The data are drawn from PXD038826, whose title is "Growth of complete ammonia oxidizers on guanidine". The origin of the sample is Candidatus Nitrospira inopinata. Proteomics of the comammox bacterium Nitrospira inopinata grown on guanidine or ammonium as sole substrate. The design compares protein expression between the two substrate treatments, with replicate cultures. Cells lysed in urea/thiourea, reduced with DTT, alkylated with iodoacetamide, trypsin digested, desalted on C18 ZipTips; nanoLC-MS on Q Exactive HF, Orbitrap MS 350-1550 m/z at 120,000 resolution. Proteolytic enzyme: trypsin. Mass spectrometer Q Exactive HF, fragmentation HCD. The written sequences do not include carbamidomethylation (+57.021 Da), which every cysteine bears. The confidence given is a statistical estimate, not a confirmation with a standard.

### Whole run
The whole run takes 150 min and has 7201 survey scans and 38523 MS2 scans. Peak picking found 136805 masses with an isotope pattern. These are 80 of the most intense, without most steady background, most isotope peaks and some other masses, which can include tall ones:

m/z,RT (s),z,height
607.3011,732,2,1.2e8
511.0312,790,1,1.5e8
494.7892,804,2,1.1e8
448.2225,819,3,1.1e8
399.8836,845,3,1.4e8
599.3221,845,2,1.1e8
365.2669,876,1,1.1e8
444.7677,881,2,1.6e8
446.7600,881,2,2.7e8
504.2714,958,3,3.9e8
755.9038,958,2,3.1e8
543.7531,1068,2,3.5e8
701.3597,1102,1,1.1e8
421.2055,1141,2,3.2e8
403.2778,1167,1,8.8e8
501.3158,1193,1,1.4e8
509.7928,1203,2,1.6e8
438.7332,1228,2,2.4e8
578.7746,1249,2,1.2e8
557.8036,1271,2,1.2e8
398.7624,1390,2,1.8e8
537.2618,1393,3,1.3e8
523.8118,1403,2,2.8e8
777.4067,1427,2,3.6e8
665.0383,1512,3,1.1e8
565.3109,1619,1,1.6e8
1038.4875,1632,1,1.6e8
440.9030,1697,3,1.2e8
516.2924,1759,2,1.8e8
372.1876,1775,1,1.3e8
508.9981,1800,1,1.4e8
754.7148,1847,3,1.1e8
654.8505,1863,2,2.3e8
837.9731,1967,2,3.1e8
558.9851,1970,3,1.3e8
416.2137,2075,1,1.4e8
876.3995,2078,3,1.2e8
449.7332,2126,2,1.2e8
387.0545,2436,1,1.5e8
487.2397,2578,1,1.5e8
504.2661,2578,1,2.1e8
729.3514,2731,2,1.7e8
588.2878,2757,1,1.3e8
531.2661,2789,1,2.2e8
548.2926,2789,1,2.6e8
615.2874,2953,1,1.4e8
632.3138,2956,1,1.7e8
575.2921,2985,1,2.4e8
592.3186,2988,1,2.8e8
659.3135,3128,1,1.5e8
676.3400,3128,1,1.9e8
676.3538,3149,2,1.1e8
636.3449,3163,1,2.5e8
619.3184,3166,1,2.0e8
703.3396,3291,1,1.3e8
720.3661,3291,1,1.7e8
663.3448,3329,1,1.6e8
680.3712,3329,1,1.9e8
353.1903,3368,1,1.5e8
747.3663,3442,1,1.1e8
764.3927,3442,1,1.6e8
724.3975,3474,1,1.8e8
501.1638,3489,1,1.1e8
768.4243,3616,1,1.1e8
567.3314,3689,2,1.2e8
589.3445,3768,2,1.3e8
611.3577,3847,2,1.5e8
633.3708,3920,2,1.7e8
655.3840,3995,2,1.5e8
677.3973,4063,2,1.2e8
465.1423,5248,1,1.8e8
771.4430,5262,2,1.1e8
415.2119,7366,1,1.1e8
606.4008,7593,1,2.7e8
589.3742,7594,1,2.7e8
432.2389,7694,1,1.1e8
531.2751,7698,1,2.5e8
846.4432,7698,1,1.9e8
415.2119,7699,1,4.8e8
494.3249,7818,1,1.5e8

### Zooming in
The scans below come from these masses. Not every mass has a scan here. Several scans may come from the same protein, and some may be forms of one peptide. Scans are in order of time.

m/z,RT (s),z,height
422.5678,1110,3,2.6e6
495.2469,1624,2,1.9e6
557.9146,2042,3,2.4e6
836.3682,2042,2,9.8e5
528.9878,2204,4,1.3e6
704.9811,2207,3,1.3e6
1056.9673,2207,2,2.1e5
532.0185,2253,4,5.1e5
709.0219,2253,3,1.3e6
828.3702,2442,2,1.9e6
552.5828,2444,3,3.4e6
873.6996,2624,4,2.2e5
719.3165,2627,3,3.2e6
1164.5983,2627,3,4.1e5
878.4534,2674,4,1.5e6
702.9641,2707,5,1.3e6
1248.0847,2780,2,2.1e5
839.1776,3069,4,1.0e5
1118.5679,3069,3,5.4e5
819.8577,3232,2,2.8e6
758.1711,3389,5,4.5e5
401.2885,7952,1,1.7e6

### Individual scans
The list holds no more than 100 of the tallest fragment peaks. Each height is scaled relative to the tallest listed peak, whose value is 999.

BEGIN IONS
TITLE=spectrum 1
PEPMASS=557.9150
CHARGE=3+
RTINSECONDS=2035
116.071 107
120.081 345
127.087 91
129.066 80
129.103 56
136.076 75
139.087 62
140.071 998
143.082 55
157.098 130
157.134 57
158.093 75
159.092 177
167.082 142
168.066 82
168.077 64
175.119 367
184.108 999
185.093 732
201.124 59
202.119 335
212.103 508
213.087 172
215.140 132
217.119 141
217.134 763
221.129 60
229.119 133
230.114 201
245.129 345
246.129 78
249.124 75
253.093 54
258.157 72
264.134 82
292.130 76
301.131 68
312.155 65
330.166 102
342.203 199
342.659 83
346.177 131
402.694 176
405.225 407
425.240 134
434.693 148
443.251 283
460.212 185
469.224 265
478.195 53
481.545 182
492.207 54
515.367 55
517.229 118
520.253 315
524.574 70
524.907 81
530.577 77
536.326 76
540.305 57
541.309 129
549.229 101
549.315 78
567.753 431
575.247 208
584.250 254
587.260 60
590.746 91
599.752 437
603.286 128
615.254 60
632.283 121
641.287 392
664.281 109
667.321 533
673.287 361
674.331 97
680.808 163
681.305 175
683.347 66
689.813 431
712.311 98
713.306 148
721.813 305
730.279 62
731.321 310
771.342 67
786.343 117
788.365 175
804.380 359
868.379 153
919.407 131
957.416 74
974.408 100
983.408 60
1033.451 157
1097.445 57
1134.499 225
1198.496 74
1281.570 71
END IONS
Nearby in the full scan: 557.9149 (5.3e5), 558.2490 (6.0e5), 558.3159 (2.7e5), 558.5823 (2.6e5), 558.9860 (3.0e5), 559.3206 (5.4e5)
Fragment assignments: 120.081 -> imm. F, 158.093 -> y1-NH3, 175.119 -> y1, 202.119 -> a2, 212.103 -> b2-H2O, 213.087 -> b2-NH3, 230.114 -> b2, 258.157 -> y2-CH4SO, 346.177 -> int(TPF), 402.694 -> y6-CH4SO²⁺, 405.225 -> y3-CH4SO, 434.693 -> y6²⁺, 469.224 -> y3, 478.195 -> int(FTND), 481.545 -> y11³⁺, 492.207 -> y7²⁺, 517.229 -> y8-CH4SO²⁺, 520.253 -> y4-CH4SO, 549.229 -> y8²⁺, 567.753 -> y9-CH4SO²⁺, 575.247 -> int(PFTND), 584.250 -> y4, 590.746 -> y9-H2O²⁺, 599.752 -> y9²⁺, 641.287 -> y10-CH4SO²⁺, 664.281 -> y10-H2O²⁺, 667.321 -> y5-CH4SO, 673.287 -> y10²⁺, 689.813 -> y11-CH4SO²⁺, 712.311 -> int(PFTNDH), 713.306 -> y5-H2O, 721.813 -> y11²⁺, 731.321 -> y5, 786.343 -> b7-H2O, 804.380 -> y6-CH4SO, 868.379 -> y6, 919.407 -> y7-CH4SO, 983.408 -> y7, 1033.451 -> y8-CH4SO, 1097.445 -> y8, 1134.499 -> y9-CH4SO, 1198.496 -> y9, 1281.570 -> y10-CH4SO
Sequences that fit:
- QTPFTNDHFDFM(+15.99)R - 99%

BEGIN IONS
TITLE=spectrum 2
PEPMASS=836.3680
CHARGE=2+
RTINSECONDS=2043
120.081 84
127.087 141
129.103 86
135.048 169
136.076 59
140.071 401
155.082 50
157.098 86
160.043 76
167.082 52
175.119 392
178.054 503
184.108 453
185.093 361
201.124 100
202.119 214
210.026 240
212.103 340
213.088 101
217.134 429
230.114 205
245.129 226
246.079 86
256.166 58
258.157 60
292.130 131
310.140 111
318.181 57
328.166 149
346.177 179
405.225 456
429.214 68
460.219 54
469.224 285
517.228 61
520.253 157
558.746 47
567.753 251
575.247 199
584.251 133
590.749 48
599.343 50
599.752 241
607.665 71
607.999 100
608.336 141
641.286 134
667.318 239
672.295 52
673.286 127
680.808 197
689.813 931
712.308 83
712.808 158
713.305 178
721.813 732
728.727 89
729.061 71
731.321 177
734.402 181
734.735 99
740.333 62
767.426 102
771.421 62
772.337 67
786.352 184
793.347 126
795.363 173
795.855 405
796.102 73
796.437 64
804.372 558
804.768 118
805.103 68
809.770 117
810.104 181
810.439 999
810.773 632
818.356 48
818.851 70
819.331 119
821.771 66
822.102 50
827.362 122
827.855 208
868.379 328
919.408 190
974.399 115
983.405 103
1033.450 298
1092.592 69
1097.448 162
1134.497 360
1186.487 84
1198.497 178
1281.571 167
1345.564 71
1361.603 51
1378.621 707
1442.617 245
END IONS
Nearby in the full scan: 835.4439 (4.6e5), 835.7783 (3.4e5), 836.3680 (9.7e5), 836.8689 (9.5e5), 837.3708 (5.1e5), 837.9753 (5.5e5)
Same neutral mass as scan 1, at another charge and at about the same time. Shared peaks include scan 1's y5, y6, y7, y8, y9, y9²⁺, y10²⁺ and y11²⁺.
Fragment assignments: 120.081 -> imm. F, 175.119 -> y1, 202.119 -> a2, 212.103 -> b2-H2O, 213.088 -> b2-NH3, 230.114 -> b2, 258.157 -> y2-CH4SO, 310.140 -> b3-NH3, 328.166 -> int(TPF-H2O), 346.177 -> int(TPF), 405.225 -> y3-CH4SO, 460.219 -> int(PFTN), 469.224 -> y3, 520.253 -> y4-CH4SO, 567.753 -> y9-CH4SO²⁺, 575.247 -> int(PFTND), 584.251 -> y4, 590.749 -> y9-H2O²⁺, 599.752 -> y9²⁺, 641.286 -> y10-CH4SO²⁺, 667.318 -> y5-CH4SO, 672.295 -> b6-NH3, 673.286 -> y10²⁺, 689.813 -> y11-CH4SO²⁺, 712.308 -> int(PFTNDH), 712.808 -> y11-H2O²⁺, 713.305 -> y5-H2O, 721.813 -> y11²⁺, 731.321 -> y5, 740.333 -> y12-CH4SO²⁺, 772.337 -> y12²⁺, 804.372 -> prec-CH4SO²⁺, 827.362 -> prec-H2O²⁺, 827.855 -> prec-NH3²⁺, 868.379 -> y6, 919.408 -> y7-CH4SO, 983.405 -> y7, 1033.450 -> y8-CH4SO, 1097.448 -> y8, 1134.497 -> y9-CH4SO, 1186.487 -> b10-NH3, 1198.497 -> y9, 1281.571 -> y10-CH4SO, 1345.564 -> y10, 1378.621 -> y11-CH4SO, 1442.617 -> y11
Sequences that fit:
- QTPFTNDHFDFM(+15.99)R - 99%

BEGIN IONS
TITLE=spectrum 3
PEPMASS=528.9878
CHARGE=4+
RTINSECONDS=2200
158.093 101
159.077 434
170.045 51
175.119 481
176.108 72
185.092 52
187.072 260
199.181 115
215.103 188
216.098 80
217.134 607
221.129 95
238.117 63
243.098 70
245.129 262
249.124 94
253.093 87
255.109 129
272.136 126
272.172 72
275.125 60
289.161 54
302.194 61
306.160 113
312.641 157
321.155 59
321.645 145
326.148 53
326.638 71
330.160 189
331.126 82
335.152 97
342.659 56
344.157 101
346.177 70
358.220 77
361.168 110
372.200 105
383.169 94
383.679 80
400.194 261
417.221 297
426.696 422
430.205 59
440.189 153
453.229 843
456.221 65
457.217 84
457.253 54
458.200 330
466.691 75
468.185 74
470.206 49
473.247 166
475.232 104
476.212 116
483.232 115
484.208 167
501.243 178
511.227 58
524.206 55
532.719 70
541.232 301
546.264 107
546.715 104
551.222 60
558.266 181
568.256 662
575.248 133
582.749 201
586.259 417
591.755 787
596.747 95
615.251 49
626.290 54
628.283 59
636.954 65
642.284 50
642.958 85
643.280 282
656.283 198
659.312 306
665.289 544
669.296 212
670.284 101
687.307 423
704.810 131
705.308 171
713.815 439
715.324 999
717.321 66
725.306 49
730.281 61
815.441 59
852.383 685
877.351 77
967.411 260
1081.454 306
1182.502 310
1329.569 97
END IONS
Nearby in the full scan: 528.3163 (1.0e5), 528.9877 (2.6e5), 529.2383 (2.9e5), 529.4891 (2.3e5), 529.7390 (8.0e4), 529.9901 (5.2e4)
Fragment assignments: 158.093 -> y1-NH3, 159.077 -> a2, 175.119 -> y1, 187.072 -> b2, 216.098 -> int(TN), 217.134 -> int(PF-CO), 221.129 -> int(FT-CO), 245.129 -> int(PF), 249.124 -> int(FT), 253.093 -> int(DH), 272.136 -> int(DR), 306.160 -> y2, 331.126 -> int(TND), 335.152 -> b6-H2O²⁺, 344.157 -> b6²⁺, 346.177 -> int(TPF), 383.679 -> b7-H2O²⁺, 400.194 -> int(DRQ), 426.696 -> y6²⁺, 430.205 -> a4, 440.189 -> b4-H2O, 453.229 -> y3, 457.217 -> b8-H2O²⁺, 458.200 -> b4, 468.185 -> int(TNDH), 476.212 -> y11³⁺, 484.208 -> y7²⁺, 501.243 -> int(DRQT), 532.719 -> y8-NH3²⁺, 541.232 -> y8²⁺, 558.266 -> a5, 568.256 -> y4, 575.248 -> int(PFTND), 582.749 -> y9-H2O²⁺, 586.259 -> b5, 591.755 -> y9²⁺, 642.958 -> y15³⁺, 656.283 -> y10-H2O²⁺, 659.312 -> a6, 665.289 -> y10²⁺, 669.296 -> b6-H2O, 670.284 -> b6-NH3, 687.307 -> b6, 704.810 -> y11-H2O²⁺, 705.308 -> y11-NH3²⁺, 713.815 -> y11²⁺, 715.324 -> y5, 852.383 -> y6, 967.411 -> y7, 1081.454 -> y8, 1182.502 -> y9, 1329.569 -> y10
Sequences that fit:
- GEDRQTPFTNDHFDFMR - 99%

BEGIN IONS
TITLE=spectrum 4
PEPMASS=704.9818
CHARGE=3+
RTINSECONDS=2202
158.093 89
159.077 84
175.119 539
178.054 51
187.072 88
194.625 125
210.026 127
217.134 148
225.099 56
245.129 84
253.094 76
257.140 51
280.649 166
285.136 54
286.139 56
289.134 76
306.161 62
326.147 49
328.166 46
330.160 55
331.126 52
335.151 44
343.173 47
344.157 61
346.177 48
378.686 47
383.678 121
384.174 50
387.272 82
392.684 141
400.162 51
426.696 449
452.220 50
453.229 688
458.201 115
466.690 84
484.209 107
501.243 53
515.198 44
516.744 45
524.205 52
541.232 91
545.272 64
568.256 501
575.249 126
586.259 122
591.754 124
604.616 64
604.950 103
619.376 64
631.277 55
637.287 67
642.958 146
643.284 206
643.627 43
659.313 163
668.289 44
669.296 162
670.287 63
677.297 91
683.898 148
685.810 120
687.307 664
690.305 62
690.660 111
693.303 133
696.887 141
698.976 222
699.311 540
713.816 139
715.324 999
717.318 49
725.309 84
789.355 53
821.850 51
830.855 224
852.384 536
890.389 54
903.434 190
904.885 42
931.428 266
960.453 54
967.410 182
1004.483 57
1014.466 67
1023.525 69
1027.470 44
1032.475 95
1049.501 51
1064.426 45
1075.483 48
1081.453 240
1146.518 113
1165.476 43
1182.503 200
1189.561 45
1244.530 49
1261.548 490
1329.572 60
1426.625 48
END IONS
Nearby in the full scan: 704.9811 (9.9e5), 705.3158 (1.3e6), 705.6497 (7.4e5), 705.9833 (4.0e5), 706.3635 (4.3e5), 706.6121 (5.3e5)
Same neutral mass as scan 3, in a different charge state and at about the same time. The peaks in common include that scan's y7²⁺, y8, y8²⁺, y9, y9²⁺, y10, y11²⁺ and y15³⁺.
Fragment assignments: 158.093 -> y1-NH3, 159.077 -> a2, 175.119 -> y1, 187.072 -> b2, 217.134 -> int(PF-CO), 225.099 -> int(DH-CO), 245.129 -> int(PF), 253.094 -> int(DH), 257.140 -> int(HF-CO), 285.136 -> int(HF), 289.134 -> y2-NH3, 306.161 -> y2, 328.166 -> int(TPF-H2O), 331.126 -> int(TND), 335.151 -> b6-H2O²⁺, 344.157 -> b6²⁺, 346.177 -> int(TPF), 383.678 -> b7-H2O²⁺, 384.174 -> b7-NH3²⁺, 392.684 -> b7²⁺, 400.162 -> int(DHF), 426.696 -> y6²⁺, 453.229 -> y3, 458.201 -> b4, 484.209 -> y7²⁺, 501.243 -> int(DRQT), 516.744 -> b9²⁺, 541.232 -> y8²⁺, 568.256 -> y4, 575.249 -> int(PFTND), 586.259 -> b5, 591.754 -> y9²⁺, 604.616 -> y14³⁺, 604.950 -> y14³⁺+i, 631.277 -> b11²⁺, 642.958 -> y15³⁺, 659.313 -> a6, 669.296 -> b6-H2O, 670.287 -> b6-NH3, 687.307 -> b6, 698.976 -> prec-H2O³⁺, 699.311 -> prec-NH3³⁺, 713.816 -> y11²⁺, 715.324 -> y5, 821.850 -> b14-H2O²⁺, 830.855 -> b14²⁺, 852.384 -> y6, 903.434 -> a8, 931.428 -> b8, 967.410 -> y7, 1004.483 -> a9, 1014.466 -> b9-H2O, 1032.475 -> b9, 1064.426 -> y8-NH3, 1081.453 -> y8, 1146.518 -> b10, 1165.476 -> y9-NH3, 1182.503 -> y9, 1244.530 -> b11-NH3, 1261.548 -> b11, 1329.572 -> y10, 1426.625 -> y11
Sequences that fit:
- GEDRQTPFTNDHFDFMR - 99%

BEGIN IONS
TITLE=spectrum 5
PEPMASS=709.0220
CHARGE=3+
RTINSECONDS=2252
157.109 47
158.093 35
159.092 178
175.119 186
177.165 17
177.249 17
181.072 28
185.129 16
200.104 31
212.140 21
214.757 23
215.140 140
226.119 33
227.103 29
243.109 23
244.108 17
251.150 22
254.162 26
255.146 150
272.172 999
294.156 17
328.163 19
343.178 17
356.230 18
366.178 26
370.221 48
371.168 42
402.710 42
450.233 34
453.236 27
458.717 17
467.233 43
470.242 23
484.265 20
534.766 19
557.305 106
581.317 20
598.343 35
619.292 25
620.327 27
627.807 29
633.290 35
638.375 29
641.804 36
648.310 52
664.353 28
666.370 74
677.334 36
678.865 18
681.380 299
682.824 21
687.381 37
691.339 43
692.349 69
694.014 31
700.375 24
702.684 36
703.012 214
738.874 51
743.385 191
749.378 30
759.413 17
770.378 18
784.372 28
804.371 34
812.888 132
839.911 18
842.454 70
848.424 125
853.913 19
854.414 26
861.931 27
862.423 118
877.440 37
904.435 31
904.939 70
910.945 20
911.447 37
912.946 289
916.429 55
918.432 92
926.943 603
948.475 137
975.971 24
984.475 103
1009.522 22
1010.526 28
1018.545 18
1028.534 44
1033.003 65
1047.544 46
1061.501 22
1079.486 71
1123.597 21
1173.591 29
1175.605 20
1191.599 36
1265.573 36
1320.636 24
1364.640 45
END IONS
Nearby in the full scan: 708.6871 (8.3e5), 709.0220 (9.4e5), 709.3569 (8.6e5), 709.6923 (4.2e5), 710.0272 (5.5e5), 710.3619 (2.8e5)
Fragment assignments: 157.109 -> y1-H2O, 158.093 -> y1-NH3, 159.092 -> imm. W, 175.119 -> y1, 227.103 -> int(EP), 244.108 -> int(WG), 254.162 -> y2-H2O, 255.146 -> y2-NH3, 272.172 -> y2, 343.178 -> int(VWG), 402.710 -> b6²⁺, 458.717 -> b7-NH3²⁺, 467.233 -> b7²⁺, 557.305 -> y5, 633.290 -> b9-NH3²⁺, 641.804 -> b9²⁺, 648.310 -> b5, 682.824 -> b10-NH3²⁺, 691.339 -> b10²⁺, 702.684 -> prec-H2O³⁺, 703.012 -> prec-NH3³⁺, 738.874 -> y11²⁺, 743.385 -> y6, 784.372 -> b11²⁺, 804.371 -> b12-NH3²⁺, 812.888 -> b12²⁺, 842.454 -> y7, 853.913 -> b13-NH3²⁺, 854.414 -> b13-NH3²⁺+i, 862.423 -> b13²⁺, 910.945 -> y14²⁺, 911.447 -> y14²⁺+i, 916.429 -> b7-NH3, 918.432 -> b14-NH3²⁺, 926.943 -> b14²⁺, 975.971 -> y15-NH3²⁺, 984.475 -> y15²⁺, 1010.526 -> y8-H2O, 1028.534 -> y8, 1079.486 -> b8-NH3, 1173.591 -> y9-H2O, 1191.599 -> y9, 1265.573 -> b9-NH3, 1320.636 -> y10, 1364.640 -> b10-NH3
Sequences that fit:
- RFTNEREYWVWGVEPR selected as M+1 - 99%

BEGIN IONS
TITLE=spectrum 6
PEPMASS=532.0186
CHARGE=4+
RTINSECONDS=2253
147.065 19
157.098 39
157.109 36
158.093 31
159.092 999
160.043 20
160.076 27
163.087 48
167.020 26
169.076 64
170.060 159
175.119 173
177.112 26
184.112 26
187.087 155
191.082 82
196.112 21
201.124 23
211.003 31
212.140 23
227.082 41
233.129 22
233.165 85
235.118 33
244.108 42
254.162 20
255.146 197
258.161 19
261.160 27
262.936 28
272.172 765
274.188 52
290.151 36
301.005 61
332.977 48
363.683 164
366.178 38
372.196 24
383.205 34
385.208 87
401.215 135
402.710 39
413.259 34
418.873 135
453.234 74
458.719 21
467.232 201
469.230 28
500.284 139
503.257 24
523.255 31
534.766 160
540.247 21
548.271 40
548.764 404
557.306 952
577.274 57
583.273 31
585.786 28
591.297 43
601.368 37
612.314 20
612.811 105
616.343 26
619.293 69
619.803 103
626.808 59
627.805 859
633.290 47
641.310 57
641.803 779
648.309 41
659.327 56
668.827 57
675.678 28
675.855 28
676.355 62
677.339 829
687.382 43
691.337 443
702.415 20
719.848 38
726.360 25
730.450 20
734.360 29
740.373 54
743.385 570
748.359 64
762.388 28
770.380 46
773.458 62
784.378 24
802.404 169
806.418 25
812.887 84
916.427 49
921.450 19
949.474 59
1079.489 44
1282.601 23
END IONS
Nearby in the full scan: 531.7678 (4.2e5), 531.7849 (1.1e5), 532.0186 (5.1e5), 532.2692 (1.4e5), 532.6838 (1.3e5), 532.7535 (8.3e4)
Fragment assignments: 157.098 -> int(GV), 157.109 -> y1-H2O, 158.093 -> y1-NH3, 159.092 -> imm. W, 175.119 -> y1, 244.108 -> int(WG), 254.162 -> y2-H2O, 255.146 -> y2-NH3, 272.172 -> y2, 363.683 -> y6-NH3²⁺, 366.178 -> b8³⁺, 372.196 -> y6²⁺, 383.205 -> y3-H2O, 401.215 -> y3, 402.710 -> b6²⁺, 458.719 -> b7-NH3²⁺, 467.232 -> b7²⁺, 500.284 -> y4, 523.255 -> b11³⁺, 540.247 -> b8-NH3²⁺, 548.764 -> b8²⁺, 557.306 -> y5, 633.290 -> b9-NH3²⁺, 641.803 -> b9²⁺, 648.309 -> b5, 691.337 -> b10²⁺, 726.360 -> y6-NH3, 743.385 -> y6, 784.378 -> b11²⁺, 812.887 -> b12²⁺, 916.427 -> b7-NH3, 1079.489 -> b8-NH3, 1282.601 -> b9
Sequences that fit:
- RFTNEREYWVWGVEPR selected as M+1 - 99%

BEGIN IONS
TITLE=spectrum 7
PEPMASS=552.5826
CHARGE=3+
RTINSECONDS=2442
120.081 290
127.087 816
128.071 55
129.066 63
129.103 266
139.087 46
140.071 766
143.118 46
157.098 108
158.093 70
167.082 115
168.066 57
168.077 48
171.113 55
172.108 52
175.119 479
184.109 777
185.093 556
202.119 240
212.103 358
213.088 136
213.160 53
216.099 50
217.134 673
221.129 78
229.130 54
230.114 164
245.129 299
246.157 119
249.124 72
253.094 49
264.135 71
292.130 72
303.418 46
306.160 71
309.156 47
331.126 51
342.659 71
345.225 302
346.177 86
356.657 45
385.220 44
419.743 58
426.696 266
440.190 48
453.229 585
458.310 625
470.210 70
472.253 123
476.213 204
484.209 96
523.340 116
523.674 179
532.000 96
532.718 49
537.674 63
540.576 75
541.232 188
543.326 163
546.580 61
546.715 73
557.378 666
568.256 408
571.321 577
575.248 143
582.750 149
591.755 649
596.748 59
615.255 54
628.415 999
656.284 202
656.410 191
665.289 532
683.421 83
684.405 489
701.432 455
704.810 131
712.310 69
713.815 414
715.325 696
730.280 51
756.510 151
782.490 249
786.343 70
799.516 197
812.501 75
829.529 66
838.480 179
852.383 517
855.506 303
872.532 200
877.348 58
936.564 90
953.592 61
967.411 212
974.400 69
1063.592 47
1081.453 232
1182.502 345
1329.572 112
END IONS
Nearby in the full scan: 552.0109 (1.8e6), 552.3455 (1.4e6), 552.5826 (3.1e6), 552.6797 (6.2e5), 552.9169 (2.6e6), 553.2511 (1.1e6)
Compared with scan 2, the neutral mass is about 16.00 Da lighter. Shared peaks include scan 2's b2 and y1. Moved by the same mass: scan 2's y3 to 453.229, y4 to 568.256, y5 to 715.325, y6 to 852.383, y7 to 967.411.
Fragment assignments: 120.081 -> imm. F, 158.093 -> y1-NH3, 175.119 -> y1, 202.119 -> a2, 212.103 -> b2-H2O, 213.088 -> b2-NH3, 230.114 -> b2, 306.160 -> y2, 309.156 -> b3-H2O, 331.126 -> int(TND), 346.177 -> int(TPF), 426.696 -> y6²⁺, 453.229 -> y3, 476.213 -> y11³⁺, 484.209 -> y7²⁺, 532.718 -> y8-NH3²⁺, 541.232 -> y8²⁺, 546.580 -> prec-H2O³⁺, 568.256 -> y4, 575.248 -> int(PFTND), 582.750 -> y9-H2O²⁺, 591.755 -> y9²⁺, 656.284 -> y10-H2O²⁺, 665.289 -> y10²⁺, 704.810 -> y11-H2O²⁺, 712.310 -> int(PFTNDH), 713.815 -> y11²⁺, 715.325 -> y5, 786.343 -> b7-H2O, 852.383 -> y6, 967.411 -> y7, 1081.453 -> y8, 1182.502 -> y9, 1329.572 -> y10
Sequences that fit:
- QTPFTNDHFDFMR - 99%

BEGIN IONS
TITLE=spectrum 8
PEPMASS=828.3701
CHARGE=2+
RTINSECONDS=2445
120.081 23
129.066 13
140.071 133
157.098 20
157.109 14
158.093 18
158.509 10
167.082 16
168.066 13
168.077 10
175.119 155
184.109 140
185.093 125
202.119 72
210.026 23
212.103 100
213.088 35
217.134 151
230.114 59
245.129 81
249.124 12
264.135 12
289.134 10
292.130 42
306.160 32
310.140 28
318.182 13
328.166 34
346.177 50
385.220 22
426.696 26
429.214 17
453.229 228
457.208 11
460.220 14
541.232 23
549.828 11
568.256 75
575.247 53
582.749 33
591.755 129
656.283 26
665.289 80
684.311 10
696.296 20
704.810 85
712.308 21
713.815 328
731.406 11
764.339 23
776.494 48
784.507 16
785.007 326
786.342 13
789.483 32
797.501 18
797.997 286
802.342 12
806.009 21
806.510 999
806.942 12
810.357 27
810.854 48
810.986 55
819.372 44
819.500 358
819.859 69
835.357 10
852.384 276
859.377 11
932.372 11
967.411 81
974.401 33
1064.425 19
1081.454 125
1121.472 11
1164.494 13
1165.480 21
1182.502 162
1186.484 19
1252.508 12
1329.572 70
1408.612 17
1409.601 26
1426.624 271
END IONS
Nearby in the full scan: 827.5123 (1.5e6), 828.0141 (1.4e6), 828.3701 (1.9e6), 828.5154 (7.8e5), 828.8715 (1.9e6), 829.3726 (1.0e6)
Same neutral mass as scan 7, at another charge and at about the same time. The peaks in common include scan 7's y7, y8, y8²⁺, y9, y9²⁺, y10, y10²⁺ and y11²⁺.
Fragment assignments: 120.081 -> imm. F, 157.109 -> y1-H2O, 158.093 -> y1-NH3, 175.119 -> y1, 202.119 -> a2, 212.103 -> b2-H2O, 213.088 -> b2-NH3, 217.134 -> int(PF-CO), 230.114 -> b2, 245.129 -> int(PF), 249.124 -> int(FT), 289.134 -> y2-NH3, 306.160 -> y2, 310.140 -> b3-NH3, 328.166 -> int(TPF-H2O), 346.177 -> int(TPF), 426.696 -> y6²⁺, 453.229 -> y3, 457.208 -> b4-NH3, 460.220 -> int(PFTN), 541.232 -> y8²⁺, 568.256 -> y4, 575.247 -> int(PFTND), 582.749 -> y9-H2O²⁺, 591.755 -> y9²⁺, 656.283 -> y10-H2O²⁺, 665.289 -> y10²⁺, 704.810 -> y11-H2O²⁺, 712.308 -> int(PFTNDH), 713.815 -> y11²⁺, 764.339 -> y12²⁺, 786.342 -> b7-H2O, 819.859 -> prec-NH3²⁺, 835.357 -> y6-NH3, 852.384 -> y6, 967.411 -> y7, 1064.425 -> y8-NH3, 1081.454 -> y8, 1164.494 -> y9-H2O, 1165.480 -> y9-NH3, 1182.502 -> y9, 1186.484 -> b10-NH3, 1329.572 -> y10, 1408.612 -> y11-H2O, 1409.601 -> y11-NH3, 1426.624 -> y11
Sequences that fit:
- QTPFTNDHFDFMR - 99%

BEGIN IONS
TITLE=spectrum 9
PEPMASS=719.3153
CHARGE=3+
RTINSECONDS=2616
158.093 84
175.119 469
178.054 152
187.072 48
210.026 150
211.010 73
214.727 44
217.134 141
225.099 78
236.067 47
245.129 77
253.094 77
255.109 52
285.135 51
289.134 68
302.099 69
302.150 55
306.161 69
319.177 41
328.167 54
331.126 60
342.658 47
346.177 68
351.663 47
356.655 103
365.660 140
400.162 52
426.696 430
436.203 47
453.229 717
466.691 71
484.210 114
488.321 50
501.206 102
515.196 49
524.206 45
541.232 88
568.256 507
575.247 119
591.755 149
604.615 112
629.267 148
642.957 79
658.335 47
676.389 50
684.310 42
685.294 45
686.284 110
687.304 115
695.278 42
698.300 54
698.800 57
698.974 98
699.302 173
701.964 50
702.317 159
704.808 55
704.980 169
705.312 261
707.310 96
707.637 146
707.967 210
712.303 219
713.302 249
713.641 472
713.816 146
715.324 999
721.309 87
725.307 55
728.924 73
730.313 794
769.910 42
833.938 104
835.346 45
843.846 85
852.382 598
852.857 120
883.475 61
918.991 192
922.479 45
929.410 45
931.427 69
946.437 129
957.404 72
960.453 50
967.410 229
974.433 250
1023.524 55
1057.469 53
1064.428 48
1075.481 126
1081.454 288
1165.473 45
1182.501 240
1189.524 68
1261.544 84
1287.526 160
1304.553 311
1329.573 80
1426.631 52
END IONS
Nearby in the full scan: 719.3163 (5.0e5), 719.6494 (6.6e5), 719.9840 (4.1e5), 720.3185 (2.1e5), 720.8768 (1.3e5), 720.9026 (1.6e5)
Fragment assignments: no assignments
Sequences that fit: unknown

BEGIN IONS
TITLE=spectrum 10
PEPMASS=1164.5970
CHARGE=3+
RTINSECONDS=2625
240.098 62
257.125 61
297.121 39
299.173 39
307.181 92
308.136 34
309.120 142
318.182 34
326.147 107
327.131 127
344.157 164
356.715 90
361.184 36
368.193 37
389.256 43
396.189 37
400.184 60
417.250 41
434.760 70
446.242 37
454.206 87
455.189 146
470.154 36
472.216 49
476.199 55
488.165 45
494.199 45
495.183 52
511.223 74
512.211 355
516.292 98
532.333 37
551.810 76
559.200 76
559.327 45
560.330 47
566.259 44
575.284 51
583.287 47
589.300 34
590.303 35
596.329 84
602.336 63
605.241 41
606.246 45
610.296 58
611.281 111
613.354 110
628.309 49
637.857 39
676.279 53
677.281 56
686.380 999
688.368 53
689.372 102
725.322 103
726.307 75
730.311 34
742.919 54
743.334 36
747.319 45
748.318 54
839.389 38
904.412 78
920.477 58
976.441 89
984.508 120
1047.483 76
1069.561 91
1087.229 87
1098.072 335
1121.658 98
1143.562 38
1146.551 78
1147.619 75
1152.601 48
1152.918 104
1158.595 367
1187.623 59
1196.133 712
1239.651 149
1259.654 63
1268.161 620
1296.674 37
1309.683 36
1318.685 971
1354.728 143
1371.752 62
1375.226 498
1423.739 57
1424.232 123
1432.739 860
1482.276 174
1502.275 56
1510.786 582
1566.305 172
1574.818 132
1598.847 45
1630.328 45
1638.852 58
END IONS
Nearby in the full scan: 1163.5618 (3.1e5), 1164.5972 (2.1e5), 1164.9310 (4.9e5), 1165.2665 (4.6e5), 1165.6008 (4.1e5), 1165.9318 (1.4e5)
Fragment assignments: 257.125 -> int(QQ), 299.173 -> int(GIQ), 307.181 -> y5²⁺, 309.120 -> b3-H2O, 326.147 -> int(SQQ-H2O), 327.131 -> b3, 344.157 -> int(SQQ), 356.715 -> y6²⁺, 400.184 -> int(QGVD), 434.760 -> y8²⁺, 455.189 -> b4, 494.199 -> b5-H2O, 495.183 -> b5-NH3, 512.211 -> b5, 551.810 -> y10²⁺, 583.287 -> a6, 596.329 -> y5-NH3, 602.336 -> y11²⁺, 611.281 -> b6, 613.354 -> y5, 637.857 -> y12²⁺, 686.380 -> y13²⁺, 726.307 -> b7, 742.919 -> y14²⁺, 839.389 -> b8, 920.477 -> y18-NH3²⁺, 984.508 -> y19-NH3²⁺, 1069.561 -> y21-NH3²⁺, 1098.072 -> y22-NH3²⁺, 1158.595 -> prec-H2O³⁺, 1196.133 -> y24-NH3²⁺, 1239.651 -> y25-NH3²⁺, 1268.161 -> y26-NH3²⁺, 1318.685 -> y27-NH3²⁺, 1354.728 -> y13-NH3, 1371.752 -> y13, 1375.226 -> y28-NH3²⁺, 1432.739 -> y29-NH3²⁺, 1482.276 -> y30-NH3²⁺, 1510.786 -> y31-NH3²⁺, 1574.818 -> y32-NH3²⁺, 1638.852 -> y33-NH3²⁺
Sequences that fit:
- (-17.03)-QSQQGVDITGSPVGGIQNGNSIPATAYGVVPANRR - 90%

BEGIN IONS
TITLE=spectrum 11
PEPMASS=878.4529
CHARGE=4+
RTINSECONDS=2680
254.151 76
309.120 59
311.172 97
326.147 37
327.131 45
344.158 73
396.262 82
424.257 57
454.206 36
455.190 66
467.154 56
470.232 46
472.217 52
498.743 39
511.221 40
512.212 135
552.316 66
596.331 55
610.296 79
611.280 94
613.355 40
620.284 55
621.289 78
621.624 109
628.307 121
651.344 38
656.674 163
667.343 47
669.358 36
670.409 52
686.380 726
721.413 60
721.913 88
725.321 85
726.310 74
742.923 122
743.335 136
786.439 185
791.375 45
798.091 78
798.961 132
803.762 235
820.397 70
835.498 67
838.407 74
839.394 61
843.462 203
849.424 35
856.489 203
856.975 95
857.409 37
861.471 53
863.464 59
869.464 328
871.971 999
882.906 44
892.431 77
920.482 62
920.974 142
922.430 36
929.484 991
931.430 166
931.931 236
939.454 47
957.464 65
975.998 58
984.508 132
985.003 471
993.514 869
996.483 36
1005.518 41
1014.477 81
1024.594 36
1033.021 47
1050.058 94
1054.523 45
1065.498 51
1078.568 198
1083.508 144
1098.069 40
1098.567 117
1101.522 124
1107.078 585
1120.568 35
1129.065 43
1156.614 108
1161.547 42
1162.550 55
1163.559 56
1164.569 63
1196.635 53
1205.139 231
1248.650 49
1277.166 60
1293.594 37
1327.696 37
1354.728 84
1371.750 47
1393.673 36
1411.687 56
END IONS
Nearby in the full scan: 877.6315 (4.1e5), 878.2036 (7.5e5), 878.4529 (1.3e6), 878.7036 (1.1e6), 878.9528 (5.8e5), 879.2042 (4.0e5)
Fragment assignments: 254.151 -> int(PVG), 311.172 -> int(PVGG), 326.147 -> b3-H2O, 327.131 -> b3-NH3, 344.158 -> b3, 424.257 -> int(PVGGI), 454.206 -> b4-H2O, 455.190 -> b4-NH3, 472.217 -> b4, 512.212 -> b5-NH3, 552.316 -> int(PVGGIQ), 596.331 -> y5-NH3, 610.296 -> b6-H2O, 611.280 -> b6-NH3, 613.355 -> y5, 628.307 -> b6, 686.380 -> y13²⁺, 725.321 -> b7-H2O, 726.310 -> b7-NH3, 742.923 -> y14²⁺, 743.335 -> b7, 786.439 -> y15²⁺, 803.762 -> y24³⁺, 838.407 -> b8-H2O, 839.394 -> b8-NH3, 843.462 -> y16²⁺, 863.464 -> y17-NH3²⁺, 871.971 -> y17²⁺, 920.482 -> y18-H2O²⁺, 920.974 -> y18-NH3²⁺, 929.484 -> y18²⁺, 939.454 -> b9-H2O, 957.464 -> b9, 984.508 -> y19-H2O²⁺, 985.003 -> y19-NH3²⁺, 993.514 -> y19²⁺, 996.483 -> b10-H2O, 1050.058 -> y20²⁺, 1078.568 -> y21²⁺, 1083.508 -> b11-H2O, 1098.069 -> y22-H2O²⁺, 1098.567 -> y22-NH3²⁺, 1101.522 -> b11, 1107.078 -> y22²⁺, 1156.614 -> y23²⁺, 1196.635 -> y24-NH3²⁺, 1205.139 -> y24²⁺, 1248.650 -> y25²⁺, 1277.166 -> y26²⁺, 1327.696 -> y27²⁺, 1354.728 -> y13-NH3, 1371.750 -> y13, 1393.673 -> b15-H2O, 1411.687 -> b15
Sequences that fit:
- QSQQGVDITGSPVGGIQN(+0.98)GNSIPATAYGVVPANRR selected as M+1 - 90%

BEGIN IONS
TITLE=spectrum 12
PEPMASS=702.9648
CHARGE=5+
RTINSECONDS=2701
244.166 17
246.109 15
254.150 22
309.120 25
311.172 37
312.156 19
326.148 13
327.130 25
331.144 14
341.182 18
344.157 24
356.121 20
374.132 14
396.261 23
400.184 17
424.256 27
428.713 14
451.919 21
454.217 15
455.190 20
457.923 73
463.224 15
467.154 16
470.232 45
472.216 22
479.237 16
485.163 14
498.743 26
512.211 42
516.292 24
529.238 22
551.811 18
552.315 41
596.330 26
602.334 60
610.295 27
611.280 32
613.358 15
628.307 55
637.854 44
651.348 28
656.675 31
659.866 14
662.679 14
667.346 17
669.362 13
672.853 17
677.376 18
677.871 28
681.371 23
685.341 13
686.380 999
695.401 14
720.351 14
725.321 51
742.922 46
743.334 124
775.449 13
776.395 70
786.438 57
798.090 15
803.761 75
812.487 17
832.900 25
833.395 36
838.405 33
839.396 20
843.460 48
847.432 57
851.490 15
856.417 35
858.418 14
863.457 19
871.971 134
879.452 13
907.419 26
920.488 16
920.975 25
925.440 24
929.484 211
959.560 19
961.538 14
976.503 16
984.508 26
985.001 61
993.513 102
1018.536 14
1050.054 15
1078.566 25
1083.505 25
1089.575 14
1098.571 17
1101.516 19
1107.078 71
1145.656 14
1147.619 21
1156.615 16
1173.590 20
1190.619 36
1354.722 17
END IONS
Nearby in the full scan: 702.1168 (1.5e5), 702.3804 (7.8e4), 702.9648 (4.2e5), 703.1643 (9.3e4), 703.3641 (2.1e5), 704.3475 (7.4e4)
Fragment assignments: 246.109 -> int(TGS), 254.150 -> int(PVG), 311.172 -> int(PVGG), 326.148 -> b3-H2O, 327.130 -> b3-NH3, 341.182 -> int(GSPV), 344.157 -> b3, 374.132 -> int(N(+0.98)GNS), 400.184 -> int(QGVD), 424.256 -> int(PVGGI), 455.190 -> b4-NH3, 457.923 -> y13³⁺, 472.216 -> b4, 512.211 -> b5-NH3, 529.238 -> b5, 551.811 -> y10²⁺, 552.315 -> int(PVGGIQ), 596.330 -> y5-NH3, 602.334 -> y11²⁺, 610.295 -> b6-H2O, 611.280 -> b6-NH3, 613.358 -> y5, 628.307 -> b6, 637.854 -> y12²⁺, 662.679 -> y19³⁺, 677.376 -> y13-H2O²⁺, 677.871 -> y13-NH3²⁺, 686.380 -> y13²⁺, 695.401 -> y6-NH3, 725.321 -> b7-H2O, 742.922 -> y14²⁺, 743.334 -> b7, 786.438 -> y15²⁺, 803.761 -> y24³⁺, 838.405 -> b8-H2O, 839.396 -> b8-NH3, 843.460 -> y16²⁺, 851.490 -> y8-NH3, 856.417 -> b8, 863.457 -> y17-NH3²⁺, 871.971 -> y17²⁺, 920.975 -> y18-NH3²⁺, 929.484 -> y18²⁺, 984.508 -> y19-H2O²⁺, 985.001 -> y19-NH3²⁺, 993.513 -> y19²⁺, 1050.054 -> y20²⁺, 1078.566 -> y21²⁺, 1083.505 -> b11-H2O, 1098.571 -> y22-NH3²⁺, 1101.516 -> b11, 1107.078 -> y22²⁺, 1156.615 -> y23²⁺, 1354.722 -> y13-NH3
Sequences that fit:
- QSQQGVDITGSPVGGIQN(+0.98)GNSIPATAYGVVPANRR selected as M+1 - 90%

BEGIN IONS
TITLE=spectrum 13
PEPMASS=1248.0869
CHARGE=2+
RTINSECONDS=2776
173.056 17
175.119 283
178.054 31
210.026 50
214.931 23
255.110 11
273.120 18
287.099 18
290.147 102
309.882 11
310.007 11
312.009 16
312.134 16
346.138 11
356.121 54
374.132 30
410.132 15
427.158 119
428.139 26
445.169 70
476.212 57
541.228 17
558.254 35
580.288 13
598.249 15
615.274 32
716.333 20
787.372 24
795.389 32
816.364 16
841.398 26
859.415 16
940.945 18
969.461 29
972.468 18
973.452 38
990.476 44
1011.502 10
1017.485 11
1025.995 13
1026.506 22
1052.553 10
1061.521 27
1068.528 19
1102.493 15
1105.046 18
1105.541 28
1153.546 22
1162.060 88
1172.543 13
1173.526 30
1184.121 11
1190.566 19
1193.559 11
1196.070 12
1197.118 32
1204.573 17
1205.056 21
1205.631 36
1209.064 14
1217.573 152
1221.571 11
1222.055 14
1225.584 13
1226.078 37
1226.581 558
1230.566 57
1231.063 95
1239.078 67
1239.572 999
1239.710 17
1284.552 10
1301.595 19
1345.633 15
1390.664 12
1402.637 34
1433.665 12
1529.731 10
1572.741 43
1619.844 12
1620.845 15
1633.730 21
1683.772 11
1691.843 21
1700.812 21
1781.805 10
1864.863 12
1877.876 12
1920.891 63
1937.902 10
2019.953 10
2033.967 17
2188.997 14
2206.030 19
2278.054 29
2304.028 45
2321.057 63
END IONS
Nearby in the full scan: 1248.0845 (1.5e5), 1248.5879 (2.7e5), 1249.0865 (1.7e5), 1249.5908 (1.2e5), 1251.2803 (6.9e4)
Fragment assignments: 173.056 -> b1, 175.119 -> y1, 273.120 -> y2-NH3, 287.099 -> b2, 290.147 -> y2, 346.138 -> a3, 356.121 -> b3-H2O, 374.132 -> b3, 427.158 -> b4-H2O, 428.139 -> b4-NH3, 445.169 -> b4, 476.212 -> y4, 541.228 -> b5-NH3, 558.254 -> b5, 598.249 -> b6-NH3, 615.274 -> b6, 716.333 -> y6-NH3, 787.372 -> y7-NH3, 795.389 -> y14²⁺, 859.415 -> y15²⁺, 940.945 -> y16²⁺, 969.461 -> y17²⁺, 972.468 -> y8-H2O, 973.452 -> y8-NH3, 990.476 -> y8, 1017.485 -> y18-NH3²⁺, 1025.995 -> y18²⁺, 1026.506 -> y18²⁺+i, 1061.521 -> y19²⁺, 1102.493 -> y9-NH3, 1105.046 -> y20²⁺, 1105.541 -> y20²⁺+i, 1153.546 -> y21-NH3²⁺, 1162.060 -> y21²⁺, 1172.543 -> y10-H2O, 1173.526 -> y10-NH3, 1190.566 -> y10, 1239.078 -> prec-H2O²⁺, 1239.572 -> prec-NH3²⁺, 1301.595 -> y11-NH3, 1402.637 -> y12-NH3, 1572.741 -> y14-NH3, 1700.812 -> y15-NH3, 1920.891 -> y17-NH3, 1937.902 -> y17, 2019.953 -> b18, 2033.967 -> y18-NH3, 2188.997 -> b20-NH3, 2206.030 -> b20, 2304.028 -> b21-NH3, 2321.057 -> b21
Sequences that fit:
- (+43.01)-ENSAIGYQGLTQAEWATRGEDR - 90%

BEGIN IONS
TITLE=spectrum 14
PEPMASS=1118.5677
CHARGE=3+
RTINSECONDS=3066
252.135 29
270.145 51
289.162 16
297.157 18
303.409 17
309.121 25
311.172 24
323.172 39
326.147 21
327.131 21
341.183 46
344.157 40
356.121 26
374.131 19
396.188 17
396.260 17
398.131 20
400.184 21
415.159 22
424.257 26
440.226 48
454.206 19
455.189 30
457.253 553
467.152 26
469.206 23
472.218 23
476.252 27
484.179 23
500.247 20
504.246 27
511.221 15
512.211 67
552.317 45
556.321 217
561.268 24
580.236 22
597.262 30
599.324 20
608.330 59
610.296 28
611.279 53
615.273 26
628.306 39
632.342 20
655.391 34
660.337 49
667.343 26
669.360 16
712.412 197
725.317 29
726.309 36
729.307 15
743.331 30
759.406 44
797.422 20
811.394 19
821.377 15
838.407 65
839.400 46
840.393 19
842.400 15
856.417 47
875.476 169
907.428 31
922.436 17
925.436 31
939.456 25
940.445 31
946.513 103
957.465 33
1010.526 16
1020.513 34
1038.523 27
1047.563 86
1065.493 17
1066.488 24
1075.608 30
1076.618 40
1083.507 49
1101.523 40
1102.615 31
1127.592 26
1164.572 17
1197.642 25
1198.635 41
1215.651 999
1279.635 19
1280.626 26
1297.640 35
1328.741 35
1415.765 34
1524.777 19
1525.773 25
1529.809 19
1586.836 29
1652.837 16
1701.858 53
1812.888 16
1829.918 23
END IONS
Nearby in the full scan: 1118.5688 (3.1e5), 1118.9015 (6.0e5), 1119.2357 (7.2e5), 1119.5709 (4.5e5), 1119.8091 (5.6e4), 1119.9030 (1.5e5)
Fragment assignments: 252.135 -> int(PAT-H2O), 270.145 -> int(PAT), 289.162 -> y2, 311.172 -> int(PVGG), 326.147 -> b3-H2O, 327.131 -> b3-NH3, 341.183 -> int(GSPV), 344.157 -> b3, 374.131 -> int(N(+0.98)GNS), 400.184 -> int(QGVD), 415.159 -> int(QN(+0.98)GN), 424.257 -> int(PVGGI), 440.226 -> y4-NH3, 454.206 -> b4-H2O, 455.189 -> b4-NH3, 457.253 -> y4, 472.218 -> b4, 504.246 -> int(PATAY), 512.211 -> b5-NH3, 552.317 -> int(PVGGIQ), 556.321 -> y5, 561.268 -> int(PATAYG), 599.324 -> y12-H2O²⁺, 608.330 -> y12²⁺, 610.296 -> b6-H2O, 611.279 -> b6-NH3, 628.306 -> b6, 655.391 -> y6, 712.412 -> y7, 725.317 -> b7-H2O, 726.309 -> b7-NH3, 743.331 -> b7, 838.407 -> b8-H2O, 856.417 -> b8, 875.476 -> y8, 939.456 -> b9-H2O, 940.445 -> b9-NH3, 946.513 -> y9, 957.465 -> b9, 1020.513 -> y21-NH3²⁺, 1047.563 -> y10, 1083.507 -> b11-H2O, 1101.523 -> b11, 1197.642 -> y12-H2O, 1198.635 -> y12-NH3, 1215.651 -> y12, 1279.635 -> b13-H2O, 1280.626 -> b13-NH3, 1297.640 -> b13, 1328.741 -> y13, 1415.765 -> y14, 1524.777 -> b16, 1525.773 -> b16+i, 1529.809 -> y15, 1586.836 -> y16, 1652.837 -> b17, 1701.858 -> y17, 1812.888 -> y18-NH3, 1829.918 -> y18
Sequences that fit:
- QSQQGVDITGSPVGGIQN(+0.98)GNSIPATAYGVVPANR - 90%

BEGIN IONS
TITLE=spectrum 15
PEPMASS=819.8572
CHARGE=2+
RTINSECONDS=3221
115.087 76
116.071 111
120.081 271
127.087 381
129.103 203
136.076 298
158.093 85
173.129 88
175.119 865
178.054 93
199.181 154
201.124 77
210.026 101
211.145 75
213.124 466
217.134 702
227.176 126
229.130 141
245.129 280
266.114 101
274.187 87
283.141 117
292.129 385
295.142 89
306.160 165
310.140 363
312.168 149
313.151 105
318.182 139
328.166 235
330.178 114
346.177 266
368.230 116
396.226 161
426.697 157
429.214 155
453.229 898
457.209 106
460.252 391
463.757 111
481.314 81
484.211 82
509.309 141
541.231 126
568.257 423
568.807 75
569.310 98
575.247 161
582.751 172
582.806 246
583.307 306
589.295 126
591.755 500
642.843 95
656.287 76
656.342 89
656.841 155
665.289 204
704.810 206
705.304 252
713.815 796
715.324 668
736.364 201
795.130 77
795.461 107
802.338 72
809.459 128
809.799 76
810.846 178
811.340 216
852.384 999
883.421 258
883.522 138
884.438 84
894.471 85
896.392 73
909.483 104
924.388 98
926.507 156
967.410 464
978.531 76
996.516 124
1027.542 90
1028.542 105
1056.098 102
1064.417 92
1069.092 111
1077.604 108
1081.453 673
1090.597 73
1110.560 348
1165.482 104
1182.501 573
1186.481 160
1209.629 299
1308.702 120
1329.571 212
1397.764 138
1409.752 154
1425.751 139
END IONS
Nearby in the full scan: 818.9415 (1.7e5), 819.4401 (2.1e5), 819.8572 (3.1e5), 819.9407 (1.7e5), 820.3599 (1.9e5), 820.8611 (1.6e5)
Relative to scan 8, the neutral mass is about 17.03 Da lighter. Shared peaks include scan 8's y7, y8, y8²⁺, y9, y9²⁺, y10, y10²⁺ and y11²⁺.
Fragment assignments: 120.081 -> imm. F, 158.093 -> y1-NH3, 175.119 -> y1, 217.134 -> int(PF-CO), 245.129 -> int(PF), 292.129 -> b3-H2O, 306.160 -> y2, 310.140 -> b3, 328.166 -> int(TPF-H2O), 346.177 -> int(TPF), 426.697 -> y6²⁺, 429.214 -> a4, 453.229 -> y3, 457.209 -> b4, 484.211 -> y7²⁺, 541.231 -> y8²⁺, 568.257 -> y4, 575.247 -> int(PFTND), 582.751 -> y9-H2O²⁺, 591.755 -> y9²⁺, 656.287 -> y10-H2O²⁺, 665.289 -> y10²⁺, 704.810 -> y11-H2O²⁺, 705.304 -> y11-NH3²⁺, 713.815 -> y11²⁺, 715.324 -> y5, 810.846 -> prec-H2O²⁺, 811.340 -> prec-NH3²⁺, 852.384 -> y6, 896.392 -> a8, 924.388 -> b8, 967.410 -> y7, 1081.453 -> y8, 1165.482 -> y9-NH3, 1182.501 -> y9, 1186.481 -> b10, 1329.571 -> y10
Sequences that fit:
- (-17.03)-QTPFTNDHFDFMR - 99%

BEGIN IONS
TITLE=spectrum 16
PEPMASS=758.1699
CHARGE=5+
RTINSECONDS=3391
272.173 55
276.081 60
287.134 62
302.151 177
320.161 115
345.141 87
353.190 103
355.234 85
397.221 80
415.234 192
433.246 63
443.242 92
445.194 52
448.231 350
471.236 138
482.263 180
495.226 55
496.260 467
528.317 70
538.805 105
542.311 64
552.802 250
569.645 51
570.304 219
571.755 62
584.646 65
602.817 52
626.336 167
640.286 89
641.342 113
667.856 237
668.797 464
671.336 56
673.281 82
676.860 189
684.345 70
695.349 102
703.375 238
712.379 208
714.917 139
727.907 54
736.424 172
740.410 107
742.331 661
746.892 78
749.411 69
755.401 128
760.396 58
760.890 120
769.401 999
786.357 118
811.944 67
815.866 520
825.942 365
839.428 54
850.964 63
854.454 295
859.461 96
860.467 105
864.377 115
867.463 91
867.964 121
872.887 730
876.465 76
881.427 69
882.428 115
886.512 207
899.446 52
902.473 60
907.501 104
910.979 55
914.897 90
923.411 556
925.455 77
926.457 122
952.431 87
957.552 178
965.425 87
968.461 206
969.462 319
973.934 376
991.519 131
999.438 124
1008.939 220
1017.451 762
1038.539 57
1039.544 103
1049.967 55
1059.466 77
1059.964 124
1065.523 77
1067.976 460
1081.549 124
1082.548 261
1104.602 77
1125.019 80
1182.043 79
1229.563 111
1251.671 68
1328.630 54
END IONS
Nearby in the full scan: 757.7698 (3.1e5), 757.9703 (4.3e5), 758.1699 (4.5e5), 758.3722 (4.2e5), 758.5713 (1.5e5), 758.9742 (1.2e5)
Fragment assignments: 287.134 -> int(TAN), 302.151 -> int(FTA-H2O), 320.161 -> int(FTA), 433.246 -> int(LFTA), 443.242 -> a4, 448.231 -> y3, 471.236 -> b4, 495.226 -> y11³⁺, 496.260 -> b9²⁺, 542.311 -> a5, 552.802 -> b10²⁺, 570.304 -> b5, 571.755 -> y8²⁺, 584.646 -> b16³⁺, 626.336 -> b11²⁺, 640.286 -> y9²⁺, 641.342 -> b6, 667.856 -> b12-H2O²⁺, 668.797 -> y10²⁺, 676.860 -> b12²⁺, 703.375 -> b13-H2O²⁺, 712.379 -> b13²⁺, 740.410 -> b7, 742.331 -> y11²⁺, 760.396 -> b14-H2O²⁺, 760.890 -> b14-NH3²⁺, 769.401 -> b14²⁺, 815.866 -> y12²⁺, 825.942 -> b15²⁺, 854.454 -> b8, 864.377 -> y13-NH3²⁺, 867.463 -> b16-H2O²⁺, 867.964 -> b16-H2O²⁺+i, 872.887 -> y13²⁺, 876.465 -> b16²⁺, 910.979 -> b17-H2O²⁺, 914.897 -> y14-NH3²⁺, 923.411 -> y14²⁺, 965.425 -> y15-NH3²⁺, 973.934 -> y15²⁺, 991.519 -> b9, 1008.939 -> y16-NH3²⁺, 1017.451 -> y16²⁺, 1059.466 -> y17-NH3²⁺, 1059.964 -> y17-NH3²⁺+i, 1067.976 -> y17²⁺, 1104.602 -> b10, 1251.671 -> b11
Sequences that fit:
- LGYHVAVNHLFTANLTSTTNFFGHYMERDWSR selected as M+2 - 99%

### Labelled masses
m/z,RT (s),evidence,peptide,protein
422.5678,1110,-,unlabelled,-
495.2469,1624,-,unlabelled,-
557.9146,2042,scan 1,QTPFTNDHFDFM(+15.99)R,Putative Iron(III) dicitrate transport protein FecA (A0A0S4KUJ1)
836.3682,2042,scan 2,QTPFTNDHFDFM(+15.99)R,Putative Iron(III) dicitrate transport protein FecA (A0A0S4KUJ1)
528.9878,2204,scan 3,GEDRQTPFTNDHFDFMR,Putative Iron(III) dicitrate transport protein FecA (A0A0S4KUJ1)
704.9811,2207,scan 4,GEDRQTPFTNDHFDFMR,Putative Iron(III) dicitrate transport protein FecA (A0A0S4KUJ1)
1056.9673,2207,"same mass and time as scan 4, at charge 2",GEDRQTPFTNDHFDFMR,Putative Iron(III) dicitrate transport protein FecA (A0A0S4KUJ1)
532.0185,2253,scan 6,RFTNEREYWVWGVEPR selected as M+1,Putative Iron(III) dicitrate transport protein FecA (A0A0S4KUJ1)
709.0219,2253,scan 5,RFTNEREYWVWGVEPR selected as M+1,Putative Iron(III) dicitrate transport protein FecA (A0A0S4KUJ1)
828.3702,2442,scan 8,QTPFTNDHFDFMR,Putative Iron(III) dicitrate transport protein FecA (A0A0S4KUJ1)
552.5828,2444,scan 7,QTPFTNDHFDFMR,Putative Iron(III) dicitrate transport protein FecA (A0A0S4KUJ1)
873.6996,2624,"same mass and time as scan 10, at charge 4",(-17.03)-QSQQGVDITGSPVGGIQNGNSIPATAYGVVPANRR,Putative Iron(III) dicitrate transport protein FecA (A0A0S4KUJ1)
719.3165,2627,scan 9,unlabelled,-
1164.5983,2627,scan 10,(-17.03)-QSQQGVDITGSPVGGIQNGNSIPATAYGVVPANRR,Putative Iron(III) dicitrate transport protein FecA (A0A0S4KUJ1)
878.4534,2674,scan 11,QSQQGVDITGSPVGGIQN(+0.98)GNSIPATAYGVVPANRR selected as M+1,Putative Iron(III) dicitrate transport protein FecA (A0A0S4KUJ1)
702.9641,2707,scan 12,QSQQGVDITGSPVGGIQN(+0.98)GNSIPATAYGVVPANRR selected as M+1,Putative Iron(III) dicitrate transport protein FecA (A0A0S4KUJ1)
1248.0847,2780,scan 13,(+43.01)-ENSAIGYQGLTQAEWATRGEDR,Putative Iron(III) dicitrate transport protein FecA (A0A0S4KUJ1)
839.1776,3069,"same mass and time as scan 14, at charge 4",QSQQGVDITGSPVGGIQN(+0.98)GNSIPATAYGVVPANR,Putative Iron(III) dicitrate transport protein FecA (A0A0S4KUJ1)
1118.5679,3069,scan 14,QSQQGVDITGSPVGGIQN(+0.98)GNSIPATAYGVVPANR,Putative Iron(III) dicitrate transport protein FecA (A0A0S4KUJ1)
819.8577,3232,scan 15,(-17.03)-QTPFTNDHFDFMR,Putative Iron(III) dicitrate transport protein FecA (A0A0S4KUJ1)
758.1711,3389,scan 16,LGYHVAVNHLFTANLTSTTNFFGHYMERDWSR selected as M+2,Putative Iron(III) dicitrate transport protein FecA (A0A0S4KUJ1)
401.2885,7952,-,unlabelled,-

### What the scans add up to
- Scans 1, 2, 3, 4, 5, 6, 7, 8, 10, 11, 12, 13, 14, 15 and 16: 7 peptides of Putative Iron(III) dicitrate transport protein FecA (NITINOP_1884, A0A0S4KUJ1, Candidatus Nitrospira). These scans cover residues 284-400 of its 790 residues.